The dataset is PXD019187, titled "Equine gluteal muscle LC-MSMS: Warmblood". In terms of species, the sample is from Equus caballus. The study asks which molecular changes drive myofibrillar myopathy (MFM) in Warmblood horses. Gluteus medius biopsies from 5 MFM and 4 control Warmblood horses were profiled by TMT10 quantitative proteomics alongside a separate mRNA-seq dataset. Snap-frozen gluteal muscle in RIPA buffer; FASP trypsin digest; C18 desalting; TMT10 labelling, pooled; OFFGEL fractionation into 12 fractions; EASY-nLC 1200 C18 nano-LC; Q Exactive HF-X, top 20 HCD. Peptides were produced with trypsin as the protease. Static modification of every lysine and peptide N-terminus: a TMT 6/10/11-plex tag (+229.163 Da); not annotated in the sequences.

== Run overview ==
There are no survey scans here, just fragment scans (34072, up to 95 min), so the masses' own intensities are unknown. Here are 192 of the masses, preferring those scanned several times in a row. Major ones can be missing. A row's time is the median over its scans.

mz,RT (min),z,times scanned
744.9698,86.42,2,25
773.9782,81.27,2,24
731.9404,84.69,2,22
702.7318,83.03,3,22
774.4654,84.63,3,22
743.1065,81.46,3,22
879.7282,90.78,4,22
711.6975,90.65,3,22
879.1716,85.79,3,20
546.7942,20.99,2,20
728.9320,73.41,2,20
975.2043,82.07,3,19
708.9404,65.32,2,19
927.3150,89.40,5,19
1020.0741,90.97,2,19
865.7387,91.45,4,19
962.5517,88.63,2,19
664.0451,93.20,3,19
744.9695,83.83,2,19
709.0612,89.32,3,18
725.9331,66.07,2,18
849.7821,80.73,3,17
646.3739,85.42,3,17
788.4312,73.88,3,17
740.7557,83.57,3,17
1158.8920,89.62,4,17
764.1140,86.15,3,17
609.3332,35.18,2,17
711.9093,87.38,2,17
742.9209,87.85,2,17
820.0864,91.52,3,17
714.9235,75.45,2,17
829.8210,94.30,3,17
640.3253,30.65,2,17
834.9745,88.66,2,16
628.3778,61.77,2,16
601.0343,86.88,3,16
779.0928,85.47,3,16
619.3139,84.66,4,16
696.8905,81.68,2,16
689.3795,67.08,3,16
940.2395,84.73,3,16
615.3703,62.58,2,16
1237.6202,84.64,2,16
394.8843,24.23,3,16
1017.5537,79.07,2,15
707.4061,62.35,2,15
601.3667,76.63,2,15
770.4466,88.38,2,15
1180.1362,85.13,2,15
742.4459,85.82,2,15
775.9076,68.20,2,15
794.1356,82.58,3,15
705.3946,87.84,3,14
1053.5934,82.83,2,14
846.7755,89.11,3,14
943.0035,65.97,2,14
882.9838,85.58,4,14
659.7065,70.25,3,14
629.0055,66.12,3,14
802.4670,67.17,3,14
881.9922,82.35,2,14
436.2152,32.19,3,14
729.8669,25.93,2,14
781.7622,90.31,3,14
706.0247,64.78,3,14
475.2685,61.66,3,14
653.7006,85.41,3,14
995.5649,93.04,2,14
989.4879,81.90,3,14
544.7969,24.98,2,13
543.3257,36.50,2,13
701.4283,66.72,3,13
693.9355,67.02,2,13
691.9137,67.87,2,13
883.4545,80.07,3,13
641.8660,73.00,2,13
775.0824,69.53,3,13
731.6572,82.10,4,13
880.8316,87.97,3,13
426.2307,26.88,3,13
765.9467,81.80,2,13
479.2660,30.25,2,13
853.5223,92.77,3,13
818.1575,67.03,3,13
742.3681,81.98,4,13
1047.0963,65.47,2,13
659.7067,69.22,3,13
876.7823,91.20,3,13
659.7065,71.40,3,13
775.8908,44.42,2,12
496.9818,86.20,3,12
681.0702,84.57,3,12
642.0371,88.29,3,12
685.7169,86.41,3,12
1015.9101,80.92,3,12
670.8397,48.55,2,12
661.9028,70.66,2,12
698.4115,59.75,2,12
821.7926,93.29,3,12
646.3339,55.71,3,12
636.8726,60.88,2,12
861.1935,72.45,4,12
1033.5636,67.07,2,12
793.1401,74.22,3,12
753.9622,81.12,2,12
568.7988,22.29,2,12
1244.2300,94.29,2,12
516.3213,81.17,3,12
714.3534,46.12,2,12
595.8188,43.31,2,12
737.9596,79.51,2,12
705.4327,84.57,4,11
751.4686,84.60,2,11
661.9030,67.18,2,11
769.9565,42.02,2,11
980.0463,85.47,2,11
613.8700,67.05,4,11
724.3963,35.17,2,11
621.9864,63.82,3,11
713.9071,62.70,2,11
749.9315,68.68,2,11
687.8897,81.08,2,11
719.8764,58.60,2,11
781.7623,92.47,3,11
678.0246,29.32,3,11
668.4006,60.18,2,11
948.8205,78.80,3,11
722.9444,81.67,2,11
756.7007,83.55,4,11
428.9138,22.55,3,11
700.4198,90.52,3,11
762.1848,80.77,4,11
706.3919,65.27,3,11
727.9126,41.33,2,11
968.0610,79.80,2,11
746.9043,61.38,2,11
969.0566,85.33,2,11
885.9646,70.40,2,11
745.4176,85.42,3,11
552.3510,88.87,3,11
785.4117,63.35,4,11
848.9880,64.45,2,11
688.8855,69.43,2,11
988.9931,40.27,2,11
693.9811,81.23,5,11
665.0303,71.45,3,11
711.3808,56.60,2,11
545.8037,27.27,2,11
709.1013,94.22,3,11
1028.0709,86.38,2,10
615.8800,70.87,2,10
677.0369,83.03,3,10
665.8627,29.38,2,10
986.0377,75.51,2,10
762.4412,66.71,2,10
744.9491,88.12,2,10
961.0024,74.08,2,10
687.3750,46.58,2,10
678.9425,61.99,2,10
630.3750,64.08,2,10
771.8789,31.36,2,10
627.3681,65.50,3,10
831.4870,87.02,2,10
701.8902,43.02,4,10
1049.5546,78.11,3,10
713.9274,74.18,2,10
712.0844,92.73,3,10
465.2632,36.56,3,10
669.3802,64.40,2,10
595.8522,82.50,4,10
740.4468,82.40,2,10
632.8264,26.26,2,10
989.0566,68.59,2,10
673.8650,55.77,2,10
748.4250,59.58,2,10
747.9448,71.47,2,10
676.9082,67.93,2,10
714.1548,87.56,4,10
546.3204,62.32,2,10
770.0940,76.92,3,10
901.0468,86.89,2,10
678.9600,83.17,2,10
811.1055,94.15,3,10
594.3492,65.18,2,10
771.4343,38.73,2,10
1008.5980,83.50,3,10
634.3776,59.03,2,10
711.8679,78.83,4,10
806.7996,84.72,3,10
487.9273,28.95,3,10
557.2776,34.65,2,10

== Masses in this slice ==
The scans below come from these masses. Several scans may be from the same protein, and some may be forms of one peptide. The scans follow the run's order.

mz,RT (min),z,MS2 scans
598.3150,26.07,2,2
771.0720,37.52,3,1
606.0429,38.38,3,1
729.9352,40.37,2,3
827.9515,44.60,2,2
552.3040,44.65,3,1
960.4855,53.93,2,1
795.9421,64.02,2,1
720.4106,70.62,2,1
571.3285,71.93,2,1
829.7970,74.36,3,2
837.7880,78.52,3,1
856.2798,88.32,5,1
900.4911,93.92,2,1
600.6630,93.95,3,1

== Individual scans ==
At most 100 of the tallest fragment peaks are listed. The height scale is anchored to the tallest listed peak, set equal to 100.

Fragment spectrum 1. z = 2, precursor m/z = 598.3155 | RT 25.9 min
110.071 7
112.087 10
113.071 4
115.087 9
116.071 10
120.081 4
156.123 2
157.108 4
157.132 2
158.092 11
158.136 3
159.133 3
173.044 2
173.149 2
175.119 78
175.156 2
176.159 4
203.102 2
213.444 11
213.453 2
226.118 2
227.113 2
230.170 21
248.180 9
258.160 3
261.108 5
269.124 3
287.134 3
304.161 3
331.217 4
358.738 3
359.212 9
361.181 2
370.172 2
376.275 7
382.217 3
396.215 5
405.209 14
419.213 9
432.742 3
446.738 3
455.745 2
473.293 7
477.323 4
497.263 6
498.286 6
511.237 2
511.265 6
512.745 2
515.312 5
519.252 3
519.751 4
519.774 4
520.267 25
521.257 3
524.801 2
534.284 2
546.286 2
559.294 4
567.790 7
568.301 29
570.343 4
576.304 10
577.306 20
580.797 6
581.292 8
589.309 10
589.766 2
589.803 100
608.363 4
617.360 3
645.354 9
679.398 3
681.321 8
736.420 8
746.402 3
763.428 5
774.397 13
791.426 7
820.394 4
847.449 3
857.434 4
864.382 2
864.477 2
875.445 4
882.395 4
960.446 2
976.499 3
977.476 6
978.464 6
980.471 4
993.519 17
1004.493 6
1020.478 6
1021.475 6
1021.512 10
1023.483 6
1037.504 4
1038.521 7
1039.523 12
Interpreted peaks:
y1: 175.119
y2: 304.161
y3: 405.209
y5: 681.321
y6^2: 419.213
b1: 359.212
b2: 515.312
b4: 791.426
b4^2: 396.215
b5^2: 446.738
b6: 1021.512
b6^2: 511.265
y1-18: 157.108
y1-17: 158.092
y2-17: 287.134
y6-17: 820.394
b2-17: 498.286
b3-17: 645.354
b4-17: 774.397
b5-17: 875.445
b6-17: 1004.493
a1: 331.217
a4: 763.428
a6: 993.519
prec-18^2: 589.309
prec-17^2: 589.803
immonium R-17: 112.087
immonium F: 120.081
whole tag: 230.170
ID: ERFETER
Confidence in the match: high

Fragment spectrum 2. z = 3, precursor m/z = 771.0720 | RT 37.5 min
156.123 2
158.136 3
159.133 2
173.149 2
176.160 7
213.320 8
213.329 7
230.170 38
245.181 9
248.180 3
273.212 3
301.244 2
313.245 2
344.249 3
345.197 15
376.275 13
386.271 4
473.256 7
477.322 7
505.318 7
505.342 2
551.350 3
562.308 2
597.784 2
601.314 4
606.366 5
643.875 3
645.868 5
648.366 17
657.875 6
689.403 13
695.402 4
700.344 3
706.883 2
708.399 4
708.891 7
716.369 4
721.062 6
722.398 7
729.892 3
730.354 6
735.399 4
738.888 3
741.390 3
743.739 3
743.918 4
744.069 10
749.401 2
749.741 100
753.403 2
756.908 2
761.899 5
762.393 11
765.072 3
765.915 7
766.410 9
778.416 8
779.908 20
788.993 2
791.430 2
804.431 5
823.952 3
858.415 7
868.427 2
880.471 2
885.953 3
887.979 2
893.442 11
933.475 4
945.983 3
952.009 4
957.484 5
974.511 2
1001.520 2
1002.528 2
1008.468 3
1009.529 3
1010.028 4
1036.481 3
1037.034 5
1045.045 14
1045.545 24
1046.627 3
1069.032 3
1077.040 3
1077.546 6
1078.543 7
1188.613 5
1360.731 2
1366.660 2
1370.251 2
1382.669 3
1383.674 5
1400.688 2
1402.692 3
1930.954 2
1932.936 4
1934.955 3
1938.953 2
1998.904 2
Interpreted peaks:
y1: 376.275
y2: 477.322
y3: 606.366
y4: 753.403
y5: 868.427
y9^2: 791.430
b1: 345.197
b2: 473.256
b3: 601.314
b4: 730.354
b5: 858.415
b6: 957.484
b7^2: 657.875
b8^2: 722.398
b9^2: 779.908
y4-64: 689.403
y5-64: 804.431
y6-64: 933.475
prec-64^3: 749.741
prec-18^3: 765.072
whole tag: 230.170
ID: DQQEQVKEDM(ox)ETK
Confidence in the match: high

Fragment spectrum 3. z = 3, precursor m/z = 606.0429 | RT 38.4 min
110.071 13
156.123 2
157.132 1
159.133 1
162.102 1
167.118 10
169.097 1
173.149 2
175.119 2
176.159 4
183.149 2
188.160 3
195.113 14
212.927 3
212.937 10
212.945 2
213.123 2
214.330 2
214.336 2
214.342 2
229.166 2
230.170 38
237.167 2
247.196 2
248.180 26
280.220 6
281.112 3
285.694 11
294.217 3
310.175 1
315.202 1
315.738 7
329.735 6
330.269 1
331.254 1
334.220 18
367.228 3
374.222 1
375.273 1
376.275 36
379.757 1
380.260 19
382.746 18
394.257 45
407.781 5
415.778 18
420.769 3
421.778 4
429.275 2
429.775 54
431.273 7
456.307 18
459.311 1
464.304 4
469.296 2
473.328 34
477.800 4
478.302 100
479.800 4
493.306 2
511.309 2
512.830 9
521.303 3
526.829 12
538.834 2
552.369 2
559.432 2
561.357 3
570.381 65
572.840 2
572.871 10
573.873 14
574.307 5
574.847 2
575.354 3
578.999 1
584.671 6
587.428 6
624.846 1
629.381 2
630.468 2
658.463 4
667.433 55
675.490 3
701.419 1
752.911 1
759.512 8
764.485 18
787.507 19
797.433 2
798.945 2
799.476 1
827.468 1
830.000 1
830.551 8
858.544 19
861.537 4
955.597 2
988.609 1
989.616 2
Interpreted peaks:
y1: 376.275
y2: 473.328
y2^2: 237.167
y3: 570.381
y3^2: 285.694
y4: 667.433
y4^2: 334.220
y5: 764.485
y5^2: 382.746
y6: 861.537
y6^2: 431.273
y7^2: 479.800
b1: 587.428
b1^2: 294.217
b2: 658.463
b2^2: 329.735
b3: 787.507
b3^2: 394.257
b4: 858.544
b4^2: 429.775
b5: 955.597
b5^2: 478.302
b6^2: 526.829
b7^2: 575.354
y3-18: 552.369
b4-18^2: 420.769
b5-18^2: 469.296
a1: 559.432
a2: 630.468
a3: 759.512
a4: 830.551
internal-PP-28: 167.118
internal-AP: 169.097
internal-PP: 195.113
whole tag: 230.170
ID: KAEAPPPPPPK
Confidence in the match: high

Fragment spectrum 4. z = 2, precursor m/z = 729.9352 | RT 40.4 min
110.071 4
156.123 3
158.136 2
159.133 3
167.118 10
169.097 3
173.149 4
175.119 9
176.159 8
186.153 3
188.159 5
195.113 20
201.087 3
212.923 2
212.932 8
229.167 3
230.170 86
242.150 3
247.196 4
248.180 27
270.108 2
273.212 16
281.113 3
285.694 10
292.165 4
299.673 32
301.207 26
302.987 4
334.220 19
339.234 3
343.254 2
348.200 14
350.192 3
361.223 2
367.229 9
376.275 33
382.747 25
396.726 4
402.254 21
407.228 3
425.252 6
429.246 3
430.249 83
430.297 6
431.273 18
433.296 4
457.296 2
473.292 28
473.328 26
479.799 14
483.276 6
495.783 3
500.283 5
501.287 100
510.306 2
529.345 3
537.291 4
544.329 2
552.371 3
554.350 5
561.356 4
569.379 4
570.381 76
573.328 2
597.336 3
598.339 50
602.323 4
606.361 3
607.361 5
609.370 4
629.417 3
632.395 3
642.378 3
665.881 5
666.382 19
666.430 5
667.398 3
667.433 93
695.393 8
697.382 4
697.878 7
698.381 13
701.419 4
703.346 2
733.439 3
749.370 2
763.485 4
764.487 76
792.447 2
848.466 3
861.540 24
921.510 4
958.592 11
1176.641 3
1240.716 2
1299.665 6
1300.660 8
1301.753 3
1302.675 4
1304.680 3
Against scan 3, the neutral mass is about 357.25 Da lighter. Recurring here: scan 3's y2, y3, y4, y5, y5^2, y6, y6^2 and y7^2. Moved by the same mass: scan 3's b2 to 301.207 (b1 here), b3 to 430.249 (b2 here), b4 to 501.287 (b3 here), b5 to 598.339 (b4 here).
Interpreted peaks:
y1: 376.275
y2: 473.328
y3: 570.381
y4: 667.433
y5: 764.487
y5^2: 382.747
y6: 861.540
y6^2: 431.273
y7: 958.592
y7^2: 479.799
b1: 301.207
b2: 430.249
b3: 501.287
b4: 598.339
b5: 695.393
b6: 792.447
y3-18: 552.371
b3-18: 483.276
a1: 273.212
a2: 402.254
a3: 473.292
a5: 667.398
internal-PP-28: 167.118
internal-AP: 169.097
internal-PP: 195.113
internal-EA: 201.087
internal-PPP: 292.165
whole tag: 230.170
ID: AEAPPPPPPK
Confidence in the match: high

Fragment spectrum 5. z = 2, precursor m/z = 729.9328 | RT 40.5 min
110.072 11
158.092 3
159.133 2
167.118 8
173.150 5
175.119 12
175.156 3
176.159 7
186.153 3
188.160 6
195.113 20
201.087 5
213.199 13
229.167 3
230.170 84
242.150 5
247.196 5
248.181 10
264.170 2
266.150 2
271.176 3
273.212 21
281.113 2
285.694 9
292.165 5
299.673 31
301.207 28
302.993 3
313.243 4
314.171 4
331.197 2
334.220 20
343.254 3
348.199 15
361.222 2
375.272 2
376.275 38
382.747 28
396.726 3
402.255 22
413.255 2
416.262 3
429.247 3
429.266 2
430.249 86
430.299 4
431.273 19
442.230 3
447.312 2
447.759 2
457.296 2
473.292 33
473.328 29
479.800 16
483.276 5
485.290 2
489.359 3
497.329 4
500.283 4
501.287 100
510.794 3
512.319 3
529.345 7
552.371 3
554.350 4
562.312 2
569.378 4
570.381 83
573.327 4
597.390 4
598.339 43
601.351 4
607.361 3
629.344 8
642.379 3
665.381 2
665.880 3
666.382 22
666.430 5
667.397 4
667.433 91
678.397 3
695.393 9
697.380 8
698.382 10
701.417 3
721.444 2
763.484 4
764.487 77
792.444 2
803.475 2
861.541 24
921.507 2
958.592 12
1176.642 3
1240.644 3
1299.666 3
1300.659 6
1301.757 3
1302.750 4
The same precursor as scan 4 and at about the same time. Shared peaks include scan 4's y3, y4, y5, y5^2, y6, y6^2, y7 and y7^2.
Interpreted peaks:
y1: 376.275
y2: 473.328
y3: 570.381
y4: 667.433
y5: 764.487
y5^2: 382.747
y6: 861.541
y6^2: 431.273
y7: 958.592
y7^2: 479.800
b1: 301.207
b2: 430.249
b3: 501.287
b4: 598.339
b5: 695.393
b6: 792.444
y3-18: 552.371
b3-18: 483.276
a1: 273.212
a2: 402.255
a3: 473.292
a5: 667.397
internal-PP-28: 167.118
internal-PP: 195.113
internal-EA: 201.087
internal-APP: 266.150
internal-PPP: 292.165
whole tag: 230.170
ID: AEAPPPPPPK
Confidence in the match: high

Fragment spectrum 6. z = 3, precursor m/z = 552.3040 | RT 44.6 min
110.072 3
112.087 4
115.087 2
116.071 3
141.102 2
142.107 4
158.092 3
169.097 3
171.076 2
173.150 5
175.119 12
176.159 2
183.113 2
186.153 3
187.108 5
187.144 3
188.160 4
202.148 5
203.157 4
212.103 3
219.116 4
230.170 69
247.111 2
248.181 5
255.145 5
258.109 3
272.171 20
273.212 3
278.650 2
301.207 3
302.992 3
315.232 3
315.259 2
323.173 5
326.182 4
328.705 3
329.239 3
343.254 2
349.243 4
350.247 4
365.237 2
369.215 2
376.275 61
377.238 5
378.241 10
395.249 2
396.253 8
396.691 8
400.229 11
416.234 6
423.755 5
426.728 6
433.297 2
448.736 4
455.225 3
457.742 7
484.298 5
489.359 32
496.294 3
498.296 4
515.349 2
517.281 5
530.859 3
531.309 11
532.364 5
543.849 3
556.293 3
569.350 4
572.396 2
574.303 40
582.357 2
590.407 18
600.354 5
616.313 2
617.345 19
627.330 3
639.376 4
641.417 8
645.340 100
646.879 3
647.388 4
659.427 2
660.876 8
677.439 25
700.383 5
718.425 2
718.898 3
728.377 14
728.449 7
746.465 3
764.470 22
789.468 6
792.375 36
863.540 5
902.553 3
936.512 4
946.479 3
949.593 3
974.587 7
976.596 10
Interpreted peaks:
y1: 376.275
y2: 489.359
y3: 590.407
y4: 677.439
y5: 764.470
y6: 863.540
b2: 416.234
b3: 517.281
b4: 574.303
b5: 645.340
b6: 792.375
y3-18: 572.396
y4-18: 659.427
y5-18: 746.465
y6-17^2: 423.755
b4-18: 556.293
b5-18: 627.330
b6-64: 728.377
a5: 617.345
internal-VS-18: 169.097
internal-VS: 187.108
internal-M(ox)V-28: 219.116
internal-M(ox)V: 247.111
whole tag: 230.170
ID: GETGAM(ox)VSSTLK
Confidence in the match: high

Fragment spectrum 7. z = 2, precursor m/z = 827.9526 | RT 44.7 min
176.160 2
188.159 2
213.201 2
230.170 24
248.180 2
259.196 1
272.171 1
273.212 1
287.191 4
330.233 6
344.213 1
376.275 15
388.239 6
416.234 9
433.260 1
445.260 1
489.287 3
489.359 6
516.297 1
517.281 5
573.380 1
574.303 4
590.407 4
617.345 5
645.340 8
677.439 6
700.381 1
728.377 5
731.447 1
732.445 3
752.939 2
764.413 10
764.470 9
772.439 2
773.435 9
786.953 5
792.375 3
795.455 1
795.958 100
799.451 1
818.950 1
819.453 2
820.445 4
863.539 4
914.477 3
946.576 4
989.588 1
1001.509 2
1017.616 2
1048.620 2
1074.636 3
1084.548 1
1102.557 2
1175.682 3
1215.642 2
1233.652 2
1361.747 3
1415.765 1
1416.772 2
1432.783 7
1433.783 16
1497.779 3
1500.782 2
Same neutral mass as scan 6, at another charge and at about the same time. Shared peaks include scan 6's b5, b6, y1, y2, y3, y4, y5 and y6.
Interpreted peaks:
y1: 376.275
y2: 489.359
y3: 590.407
y4: 677.439
y5: 764.470
y6: 863.539
b1: 287.191
b2: 416.234
b3: 517.281
b4: 574.303
b5: 645.340
b6: 792.375
y3-17: 573.380
y7-64: 946.576
y8-64: 1017.616
y9-64: 1074.636
y10-64: 1175.682
b6-64: 728.377
b8-64: 914.477
b9-64: 1001.509
b10-64: 1102.557
b11-64: 1215.642
a1: 259.196
a2: 388.239
a3: 489.287
a5: 617.345
prec-64^2: 795.958
prec-18^2: 818.950
whole tag: 230.170
prec-18^2 isotope: 819.453
ID: GETGAM(ox)VSSTLK
Confidence in the match: high

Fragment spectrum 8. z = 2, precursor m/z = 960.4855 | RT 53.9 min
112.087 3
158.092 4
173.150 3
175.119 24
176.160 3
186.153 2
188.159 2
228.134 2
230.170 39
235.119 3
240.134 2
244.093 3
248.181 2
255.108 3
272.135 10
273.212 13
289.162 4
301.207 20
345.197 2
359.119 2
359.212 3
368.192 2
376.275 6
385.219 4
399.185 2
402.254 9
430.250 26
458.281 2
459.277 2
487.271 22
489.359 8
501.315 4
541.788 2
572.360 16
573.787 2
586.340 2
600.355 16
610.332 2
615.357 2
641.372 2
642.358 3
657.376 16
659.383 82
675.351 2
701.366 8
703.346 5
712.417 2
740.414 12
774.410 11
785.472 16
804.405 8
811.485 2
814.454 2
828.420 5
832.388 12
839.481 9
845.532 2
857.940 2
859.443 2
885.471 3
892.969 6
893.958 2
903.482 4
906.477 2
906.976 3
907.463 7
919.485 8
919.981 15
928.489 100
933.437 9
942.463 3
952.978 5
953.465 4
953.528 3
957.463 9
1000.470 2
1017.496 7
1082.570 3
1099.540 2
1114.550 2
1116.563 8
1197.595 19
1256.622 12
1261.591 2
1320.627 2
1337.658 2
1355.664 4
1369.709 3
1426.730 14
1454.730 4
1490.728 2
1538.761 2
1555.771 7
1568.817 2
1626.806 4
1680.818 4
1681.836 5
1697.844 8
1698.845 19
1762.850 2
Interpreted peaks:
y1: 175.119
y2: 289.162
y4: 501.315
y6: 659.383
y7: 774.410
y9: 1017.496
y10: 1116.563
y12: 1320.627
y14: 1490.728
b1: 301.207
b2: 430.250
b3: 487.271
b4: 600.355
b5: 657.376
b6: 804.405
b7: 903.482
b10: 1261.591
y1-17: 158.092
y2-17: 272.135
y3-17: 385.219
y6-18: 641.372
y6-17: 642.358
y9-17: 1000.470
y10-17: 1099.540
y12-64: 1256.622
y13-64: 1369.709
y14-64: 1426.730
y15-64: 1555.771
b6-64: 740.414
b7-64: 839.481
b7-18: 885.471
b8-64: 953.528
b9-64: 1082.570
b10-64: 1197.595
b12-64: 1355.664
b13-64: 1454.730
a1: 273.212
a3: 459.277
a4: 572.360
prec-64^2: 928.489
internal-GLG: 228.134
internal-NED: 359.119
immonium R-17: 112.087
whole tag: 230.170
ID: AEGLGM(ox)VNEDGTVINR
Confidence in the match: high

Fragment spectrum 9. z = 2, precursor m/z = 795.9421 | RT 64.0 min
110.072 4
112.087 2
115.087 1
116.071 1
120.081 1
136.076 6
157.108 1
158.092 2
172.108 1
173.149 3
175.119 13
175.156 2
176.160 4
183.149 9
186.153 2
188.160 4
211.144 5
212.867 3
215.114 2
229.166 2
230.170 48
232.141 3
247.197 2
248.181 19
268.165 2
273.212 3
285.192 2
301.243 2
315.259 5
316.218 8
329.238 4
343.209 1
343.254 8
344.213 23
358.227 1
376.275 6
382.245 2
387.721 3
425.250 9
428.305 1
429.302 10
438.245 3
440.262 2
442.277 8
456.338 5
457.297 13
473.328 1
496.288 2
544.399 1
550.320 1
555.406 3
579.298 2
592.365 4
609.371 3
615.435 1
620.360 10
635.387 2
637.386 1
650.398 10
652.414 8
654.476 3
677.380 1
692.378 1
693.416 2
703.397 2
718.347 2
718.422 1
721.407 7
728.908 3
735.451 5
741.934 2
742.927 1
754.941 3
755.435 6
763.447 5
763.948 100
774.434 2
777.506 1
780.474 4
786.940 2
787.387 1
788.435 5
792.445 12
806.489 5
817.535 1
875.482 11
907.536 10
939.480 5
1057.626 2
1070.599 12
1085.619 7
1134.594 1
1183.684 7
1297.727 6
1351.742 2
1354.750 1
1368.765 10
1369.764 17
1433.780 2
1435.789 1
Interpreted peaks:
y1: 175.119
y2: 232.141
y4: 442.277
y6: 652.414
y10: 1134.594
b1: 344.213
b2: 457.297
b3: 620.360
b4: 721.407
b5: 792.445
b6: 939.480
y1-18: 157.108
y1-17: 158.092
y2-17: 215.114
y4-17: 425.250
y6-17: 635.387
y7-64: 735.451
y8-64: 806.489
y9-64: 907.536
y10-64: 1070.599
y11-64: 1183.684
b4-18: 703.397
b5-18: 774.434
b6-64: 875.482
b8-64: 1085.619
a1: 316.218
a2: 429.302
a3: 592.365
a4: 693.416
prec-64^2: 763.948
prec-18^2: 786.940
internal-PIG: 268.165
immonium R-17: 112.087
immonium Y: 136.076
whole tag: 230.170
ID: NLYTAM(ox)PLPIGR
Confidence in the match: high

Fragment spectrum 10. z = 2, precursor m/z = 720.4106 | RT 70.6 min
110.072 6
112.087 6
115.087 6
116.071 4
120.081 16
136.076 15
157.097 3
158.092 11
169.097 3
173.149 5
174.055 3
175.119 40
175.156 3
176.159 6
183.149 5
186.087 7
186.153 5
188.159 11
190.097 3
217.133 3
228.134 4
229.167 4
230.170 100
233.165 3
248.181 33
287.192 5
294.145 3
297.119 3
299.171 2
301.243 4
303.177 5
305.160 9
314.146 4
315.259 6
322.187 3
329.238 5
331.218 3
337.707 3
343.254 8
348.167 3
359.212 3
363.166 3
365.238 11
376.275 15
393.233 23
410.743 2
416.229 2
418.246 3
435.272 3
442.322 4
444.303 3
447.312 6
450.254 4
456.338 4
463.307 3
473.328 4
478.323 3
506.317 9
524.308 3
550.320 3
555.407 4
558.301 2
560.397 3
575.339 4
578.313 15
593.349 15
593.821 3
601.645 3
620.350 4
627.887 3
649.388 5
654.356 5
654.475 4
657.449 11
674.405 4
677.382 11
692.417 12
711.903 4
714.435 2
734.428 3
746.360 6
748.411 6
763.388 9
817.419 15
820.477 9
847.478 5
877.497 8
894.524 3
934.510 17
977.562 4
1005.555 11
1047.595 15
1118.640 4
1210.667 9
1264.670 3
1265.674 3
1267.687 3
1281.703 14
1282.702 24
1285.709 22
Interpreted peaks:
y1: 175.119
y2: 322.187
y3: 435.272
y5: 620.350
y6: 748.411
y7: 847.478
y8: 934.510
y9: 1047.595
b1: 393.233
b2: 506.317
b3: 593.349
b4: 692.417
b5: 820.477
b6: 877.497
b7: 1005.555
b8: 1118.640
y1-17: 158.092
y2-17: 305.160
y3-17: 418.246
b3-18: 575.339
b4-18: 674.405
a1: 365.238
a2: 478.323
a7: 977.562
prec-17^2: 711.903
internal-GQL: 299.171
internal-QGQ: 314.146
immonium R-17: 112.087
immonium F: 120.081
immonium Y: 136.076
whole tag: 230.170
ID: YLSVQGQLFR
Confidence in the match: high

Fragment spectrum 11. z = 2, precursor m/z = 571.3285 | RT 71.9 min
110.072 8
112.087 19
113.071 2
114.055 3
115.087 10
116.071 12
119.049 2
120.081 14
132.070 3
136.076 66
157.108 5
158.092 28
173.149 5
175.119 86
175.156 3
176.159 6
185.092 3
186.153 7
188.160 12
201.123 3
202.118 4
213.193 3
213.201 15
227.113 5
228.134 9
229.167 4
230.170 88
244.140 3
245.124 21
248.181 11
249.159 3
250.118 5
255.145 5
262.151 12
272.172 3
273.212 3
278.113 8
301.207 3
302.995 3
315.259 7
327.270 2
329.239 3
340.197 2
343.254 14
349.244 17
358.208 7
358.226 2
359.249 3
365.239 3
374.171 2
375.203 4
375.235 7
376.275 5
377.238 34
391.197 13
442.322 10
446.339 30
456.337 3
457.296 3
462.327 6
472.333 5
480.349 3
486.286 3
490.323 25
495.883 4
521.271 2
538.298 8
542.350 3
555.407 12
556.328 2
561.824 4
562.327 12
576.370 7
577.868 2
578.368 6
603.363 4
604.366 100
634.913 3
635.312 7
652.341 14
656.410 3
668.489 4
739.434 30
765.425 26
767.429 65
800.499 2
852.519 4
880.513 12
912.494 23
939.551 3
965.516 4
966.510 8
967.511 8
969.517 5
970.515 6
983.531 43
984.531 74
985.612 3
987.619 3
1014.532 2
Interpreted peaks:
y1: 175.119
y2: 262.151
y3: 375.235
y4: 538.298
y5: 652.341
y6: 765.425
b1: 377.238
b2: 490.323
b3: 604.366
b4: 767.429
b5: 880.513
y1-18: 157.108
y1-17: 158.092
y2-18: 244.140
y2-17: 245.124
y3-17: 358.208
y4-17: 521.271
y5-17: 635.312
a1: 349.244
a2: 462.327
a3: 576.370
a4: 739.434
a5: 852.519
prec-18^2: 562.327
internal-LS: 201.123
internal-LN: 228.134
internal-NY-28: 250.118
internal-NY: 278.113
internal-LNY: 391.197
immonium R-17: 112.087
immonium F: 120.081
immonium Y: 136.076
whole tag: 230.170
ID: FLNYLSR
Confidence in the match: high

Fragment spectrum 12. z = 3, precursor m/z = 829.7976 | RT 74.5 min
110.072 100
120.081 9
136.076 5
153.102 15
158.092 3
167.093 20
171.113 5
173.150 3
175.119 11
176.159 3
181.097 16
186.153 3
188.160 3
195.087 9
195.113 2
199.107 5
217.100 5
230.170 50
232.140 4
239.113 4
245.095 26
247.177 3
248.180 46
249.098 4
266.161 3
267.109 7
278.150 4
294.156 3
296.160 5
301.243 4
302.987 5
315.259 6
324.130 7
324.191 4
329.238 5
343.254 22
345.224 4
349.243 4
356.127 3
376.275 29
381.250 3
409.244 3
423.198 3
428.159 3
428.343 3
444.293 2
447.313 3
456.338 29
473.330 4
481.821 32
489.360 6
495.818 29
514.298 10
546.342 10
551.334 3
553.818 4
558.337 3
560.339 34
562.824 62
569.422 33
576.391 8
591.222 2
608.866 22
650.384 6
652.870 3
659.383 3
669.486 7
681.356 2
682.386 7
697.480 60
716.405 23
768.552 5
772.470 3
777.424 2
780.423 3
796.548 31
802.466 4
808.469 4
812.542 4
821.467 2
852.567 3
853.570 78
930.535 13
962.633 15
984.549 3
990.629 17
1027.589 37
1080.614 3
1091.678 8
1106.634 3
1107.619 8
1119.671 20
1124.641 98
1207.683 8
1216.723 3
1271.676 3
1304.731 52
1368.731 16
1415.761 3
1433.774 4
Interpreted peaks:
y1: 175.119
y2: 232.140
y3: 345.224
y4: 444.293
y5: 558.337
y6: 659.383
y7: 716.405
y9: 930.535
y10: 1027.589
y10^2: 514.298
y11: 1124.641
y11^2: 562.824
y12: 1271.676
y13: 1368.731
b1: 343.254
b2: 456.338
b3: 569.422
b4: 697.480
b5: 796.548
b6: 853.570
b7: 990.629
b7^2: 495.818
b8: 1119.671
b8^2: 560.339
b9: 1216.723
b9^2: 608.866
b10^2: 682.386
y1-17: 158.092
y11-18: 1106.634
y11-17: 1107.619
y11-18^2: 553.818
y12-64: 1207.683
y13-64: 1304.731
y14-64: 1433.774
b8-18^2: 551.334
a1: 315.259
a2: 428.343
a4: 669.486
a5: 768.552
a7: 962.633
a8: 1091.678
prec-64^3: 808.469
internal-GH-28: 167.093
internal-IG: 171.113
internal-PT-18: 181.097
internal-GH: 195.087
internal-PP: 195.113
internal-PT: 199.107
internal-PM(ox)-28: 217.100
internal-HE-28: 239.113
internal-PM(ox): 245.095
internal-HE-18: 249.098
internal-HE: 267.109
internal-PPT-18: 278.150
internal-VGH: 294.156
internal-PPT: 296.160
internal-GHE: 324.130
internal-PPTI: 409.244
internal-VGHE: 423.198
immonium H: 110.072
whole tag: 230.170
ID: LLIQVGHEPM(ox)PPTIGTNVLGR
Confidence in the match: high

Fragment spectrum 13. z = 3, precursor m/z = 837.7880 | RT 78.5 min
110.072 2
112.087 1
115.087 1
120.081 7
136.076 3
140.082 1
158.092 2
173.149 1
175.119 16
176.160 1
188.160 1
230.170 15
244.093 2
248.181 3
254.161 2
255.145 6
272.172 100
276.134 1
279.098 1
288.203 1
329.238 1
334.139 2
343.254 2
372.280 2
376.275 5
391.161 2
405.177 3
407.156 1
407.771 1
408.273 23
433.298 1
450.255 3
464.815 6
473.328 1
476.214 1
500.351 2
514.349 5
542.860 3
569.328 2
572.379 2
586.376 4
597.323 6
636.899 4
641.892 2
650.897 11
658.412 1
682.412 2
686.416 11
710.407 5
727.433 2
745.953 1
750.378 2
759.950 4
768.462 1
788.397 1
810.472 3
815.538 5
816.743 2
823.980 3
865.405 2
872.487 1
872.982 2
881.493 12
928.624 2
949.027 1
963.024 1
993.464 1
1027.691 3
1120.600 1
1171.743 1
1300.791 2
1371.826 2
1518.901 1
Interpreted peaks:
y1: 175.119
y2: 272.172
y6: 750.378
y7: 865.405
y8: 993.464
b1: 343.254
b3: 815.538
b3^2: 408.273
b4: 928.624
b4^2: 464.815
b5: 1027.691
b5^2: 514.349
b6^2: 542.860
b7: 1171.743
b7^2: 586.376
b8: 1300.791
b8^2: 650.897
b9: 1371.826
b9^2: 686.416
b10: 1518.901
b10^2: 759.950
b11^2: 823.980
b12^2: 881.493
b13^2: 963.024
b16^2: 1120.600
y1-17: 158.092
y2-18: 254.161
y2-17: 255.145
b8-18^2: 641.892
b12-18^2: 872.487
b12-17^2: 872.982
internal-QD: 244.093
internal-FQ: 276.134
internal-DY: 279.098
internal-FQD: 391.161
internal-QDY: 407.156
internal-EAFQ: 476.214
immonium R-17: 112.087
immonium F: 120.081
immonium Y: 136.076
whole tag: 230.170
ID: LKDIVGSEAFQDYVTDPR
Confidence in the match: high

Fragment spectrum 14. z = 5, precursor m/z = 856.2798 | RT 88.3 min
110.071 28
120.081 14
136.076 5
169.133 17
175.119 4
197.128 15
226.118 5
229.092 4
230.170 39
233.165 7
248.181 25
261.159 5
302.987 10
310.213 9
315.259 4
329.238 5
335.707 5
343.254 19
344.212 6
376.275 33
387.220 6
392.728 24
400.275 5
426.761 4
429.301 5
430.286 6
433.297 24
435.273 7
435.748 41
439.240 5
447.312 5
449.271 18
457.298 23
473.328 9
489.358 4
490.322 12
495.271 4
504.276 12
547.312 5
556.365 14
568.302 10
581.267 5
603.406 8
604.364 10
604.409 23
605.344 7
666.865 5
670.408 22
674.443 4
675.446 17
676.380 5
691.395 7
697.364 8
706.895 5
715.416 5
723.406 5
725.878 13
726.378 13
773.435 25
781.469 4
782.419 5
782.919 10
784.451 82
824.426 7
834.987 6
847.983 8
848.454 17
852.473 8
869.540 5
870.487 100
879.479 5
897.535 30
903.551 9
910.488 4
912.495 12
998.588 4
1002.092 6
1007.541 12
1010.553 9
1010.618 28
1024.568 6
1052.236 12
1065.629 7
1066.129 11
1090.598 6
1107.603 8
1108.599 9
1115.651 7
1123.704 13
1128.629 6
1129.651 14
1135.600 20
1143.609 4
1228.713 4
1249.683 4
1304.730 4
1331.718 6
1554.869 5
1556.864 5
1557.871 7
Interpreted peaks:
y1: 376.275
y2: 433.297
y4: 605.344
y5: 676.380
y6: 773.435
y6^2: 387.220
y7: 870.487
y7^2: 435.748
y8: 1007.541
y8^2: 504.276
y9: 1108.599
y12^2: 697.364
y13^2: 725.878
y14^2: 782.419
y16^2: 912.495
y18^2: 1010.553
y28^3: 1052.236
b1: 343.254
b2: 400.275
b3: 457.298
b4: 556.365
b5: 670.408
b6: 784.451
b7: 897.535
b8: 1010.618
b9: 1123.704
b13^2: 781.469
b18^2: 1065.629
b19^2: 1129.651
y7-18: 852.473
y8-18^2: 495.271
a1: 315.259
a3: 429.301
a7: 869.540
internal-PV-28: 169.133
internal-PV: 197.128
internal-PQ: 226.118
internal-NN: 229.092
internal-IF-28: 233.165
internal-IF: 261.159
internal-PVI: 310.213
internal-PQGR: 439.240
immonium H: 110.071
immonium F: 120.081
whole tag: 230.170
y13^2 isotope: 726.378
b18^2 isotope: 1066.129
ID: LGGVNNILLPQGRPPVFQQPVIFLGADVTHPPAGDGK
Confidence in the match: high

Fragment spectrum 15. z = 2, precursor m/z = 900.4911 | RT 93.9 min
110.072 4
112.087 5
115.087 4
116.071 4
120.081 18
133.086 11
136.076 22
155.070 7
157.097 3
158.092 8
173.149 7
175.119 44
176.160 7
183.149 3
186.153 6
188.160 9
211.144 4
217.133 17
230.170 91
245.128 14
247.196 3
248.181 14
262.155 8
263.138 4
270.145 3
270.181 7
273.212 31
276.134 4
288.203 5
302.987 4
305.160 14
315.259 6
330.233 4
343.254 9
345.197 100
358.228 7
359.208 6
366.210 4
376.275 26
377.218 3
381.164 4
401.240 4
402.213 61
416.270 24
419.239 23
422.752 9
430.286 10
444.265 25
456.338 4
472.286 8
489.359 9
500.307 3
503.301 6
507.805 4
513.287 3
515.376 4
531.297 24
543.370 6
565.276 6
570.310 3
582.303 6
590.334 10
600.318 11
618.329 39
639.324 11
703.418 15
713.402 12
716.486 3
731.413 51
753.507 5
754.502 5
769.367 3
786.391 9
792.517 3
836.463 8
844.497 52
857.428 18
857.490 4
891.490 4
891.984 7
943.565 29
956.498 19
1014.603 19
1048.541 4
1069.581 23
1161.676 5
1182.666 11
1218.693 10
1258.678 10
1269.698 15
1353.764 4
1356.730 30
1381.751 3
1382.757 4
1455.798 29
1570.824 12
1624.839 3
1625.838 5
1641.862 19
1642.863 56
Interpreted peaks:
y1: 175.119
y3: 419.239
y4: 582.303
y5: 639.324
y6: 786.391
y7: 857.428
y8: 956.498
y9: 1069.581
y10: 1182.666
y11: 1269.698
y12: 1356.730
y13: 1455.798
b1: 345.197
b2: 444.265
b3: 531.297
b4: 618.329
b5: 731.413
b6: 844.497
b7: 943.565
b8: 1014.603
b9: 1161.676
b10: 1218.693
b11: 1381.751
y1-17: 158.092
y2-17: 305.160
y3-17: 402.213
y4-17: 565.276
y6-17: 769.367
b3-18: 513.287
b4-18: 600.318
b5-18: 713.402
a2: 416.270
a3: 503.301
a4: 590.334
a5: 703.418
a11: 1353.764
prec-18^2: 891.490
prec-17^2: 891.984
internal-PF-28: 217.133
internal-PF: 245.128
internal-AFG: 276.134
internal-SSII: 401.240
immonium R-17: 112.087
immonium F: 120.081
immonium Y: 136.076
whole tag: 230.170
b11 isotope: 1382.757
ID: DVSSIIVAFGYPFR
Confidence in the match: high

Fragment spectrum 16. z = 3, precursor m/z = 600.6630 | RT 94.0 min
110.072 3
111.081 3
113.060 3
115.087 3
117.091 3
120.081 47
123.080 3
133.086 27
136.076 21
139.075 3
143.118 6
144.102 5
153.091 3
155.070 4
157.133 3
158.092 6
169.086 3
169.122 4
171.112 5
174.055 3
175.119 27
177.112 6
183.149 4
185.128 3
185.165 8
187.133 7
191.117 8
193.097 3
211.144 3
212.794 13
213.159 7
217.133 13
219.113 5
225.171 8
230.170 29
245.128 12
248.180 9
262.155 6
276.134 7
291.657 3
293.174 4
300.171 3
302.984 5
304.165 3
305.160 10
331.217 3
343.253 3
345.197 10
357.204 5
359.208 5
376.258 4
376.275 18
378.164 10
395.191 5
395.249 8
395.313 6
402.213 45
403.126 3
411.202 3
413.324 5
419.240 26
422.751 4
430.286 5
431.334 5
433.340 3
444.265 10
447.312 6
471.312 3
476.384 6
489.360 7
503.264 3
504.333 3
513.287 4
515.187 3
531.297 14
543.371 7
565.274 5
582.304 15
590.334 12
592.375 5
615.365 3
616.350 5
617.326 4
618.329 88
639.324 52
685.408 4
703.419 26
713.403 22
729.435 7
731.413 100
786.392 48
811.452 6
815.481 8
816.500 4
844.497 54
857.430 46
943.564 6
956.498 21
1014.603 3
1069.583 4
The same neutral mass as scan 15, in a different charge state and at about the same time. Shared peaks include scan 15's y1, y3, y4, y5, y6, y7, y8 and y9.
Interpreted peaks:
y1: 175.119
y3: 419.240
y4: 582.304
y4^2: 291.657
y5: 639.324
y6: 786.392
y7: 857.430
y8: 956.498
y9: 1069.583
b1: 345.197
b2: 444.265
b3: 531.297
b4: 618.329
b5: 731.413
b6: 844.497
b7: 943.564
b8: 1014.603
y1-17: 158.092
y2-17: 305.160
y3-17: 402.213
y4-17: 565.274
b3-18: 513.287
b5-18: 713.403
a4: 590.334
a5: 703.419
a6: 816.500
internal-VA-28: 143.118
internal-VA: 171.112
internal-IV-28: 185.165
internal-AF-28: 191.117
internal-IV: 213.159
internal-PF-28: 217.133
internal-AF: 219.113
internal-PF: 245.128
internal-AFG: 276.134
immonium F: 120.081
immonium Y: 136.076
whole tag: 230.170
ID: DVSSIIVAFGYPFR
Confidence in the match: high

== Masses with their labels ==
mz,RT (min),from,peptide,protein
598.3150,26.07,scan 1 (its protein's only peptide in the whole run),ERFETER,LDB3 (rests on one peptide)
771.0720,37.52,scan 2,DQQEQVKEDM(ox)ETK,RYR1
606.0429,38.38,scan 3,KAEAPPPPPPK,RYR1
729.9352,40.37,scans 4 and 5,AEAPPPPPPK,RYR1
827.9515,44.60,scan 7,GETGAM(ox)VSSTLK,RYR1
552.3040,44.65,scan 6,GETGAM(ox)VSSTLK,RYR1
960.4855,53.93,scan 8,AEGLGM(ox)VNEDGTVINR,RYR1
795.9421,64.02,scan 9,NLYTAM(ox)PLPIGR,AGO2
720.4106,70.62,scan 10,YLSVQGQLFR,MTCH1
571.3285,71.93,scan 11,FLNYLSR,RYR1
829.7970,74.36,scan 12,LLIQVGHEPM(ox)PPTIGTNVLGR,MTCH1
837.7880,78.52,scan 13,LKDIVGSEAFQDYVTDPR,RYR1
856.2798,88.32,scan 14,LGGVNNILLPQGRPPVFQQPVIFLGADVTHPPAGDGK,AGO2
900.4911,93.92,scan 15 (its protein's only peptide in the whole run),DVSSIIVAFGYPFR,SYPL2 (rests on one peptide)
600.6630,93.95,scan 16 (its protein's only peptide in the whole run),DVSSIIVAFGYPFR,SYPL2 (rests on one peptide)

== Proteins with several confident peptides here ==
- Scans 2, 3, 4, 5, 6, 7, 8, 11 and 13: 7 peptides of Ryanodine receptor 1 (RYR1, A0A3Q2ID92). These scans cover residues 3789-3800, 3854-3869, 4069-4086, 4520-4530, 4552-4558 and 4946-4958 of its 5038 residues.
- Scans 9 and 14: 2 peptides of Protein argonaute-2 (AGO2, A0A9L0REA8). These scans cover residues 154-165 and 626-662 of its 914 residues.
- Scans 10 and 12: 2 peptides of Mitochondrial carrier homolog 1 (MTCH1, F6PJI9). These scans cover residues 104-124 and 362-371 of its 389 residues.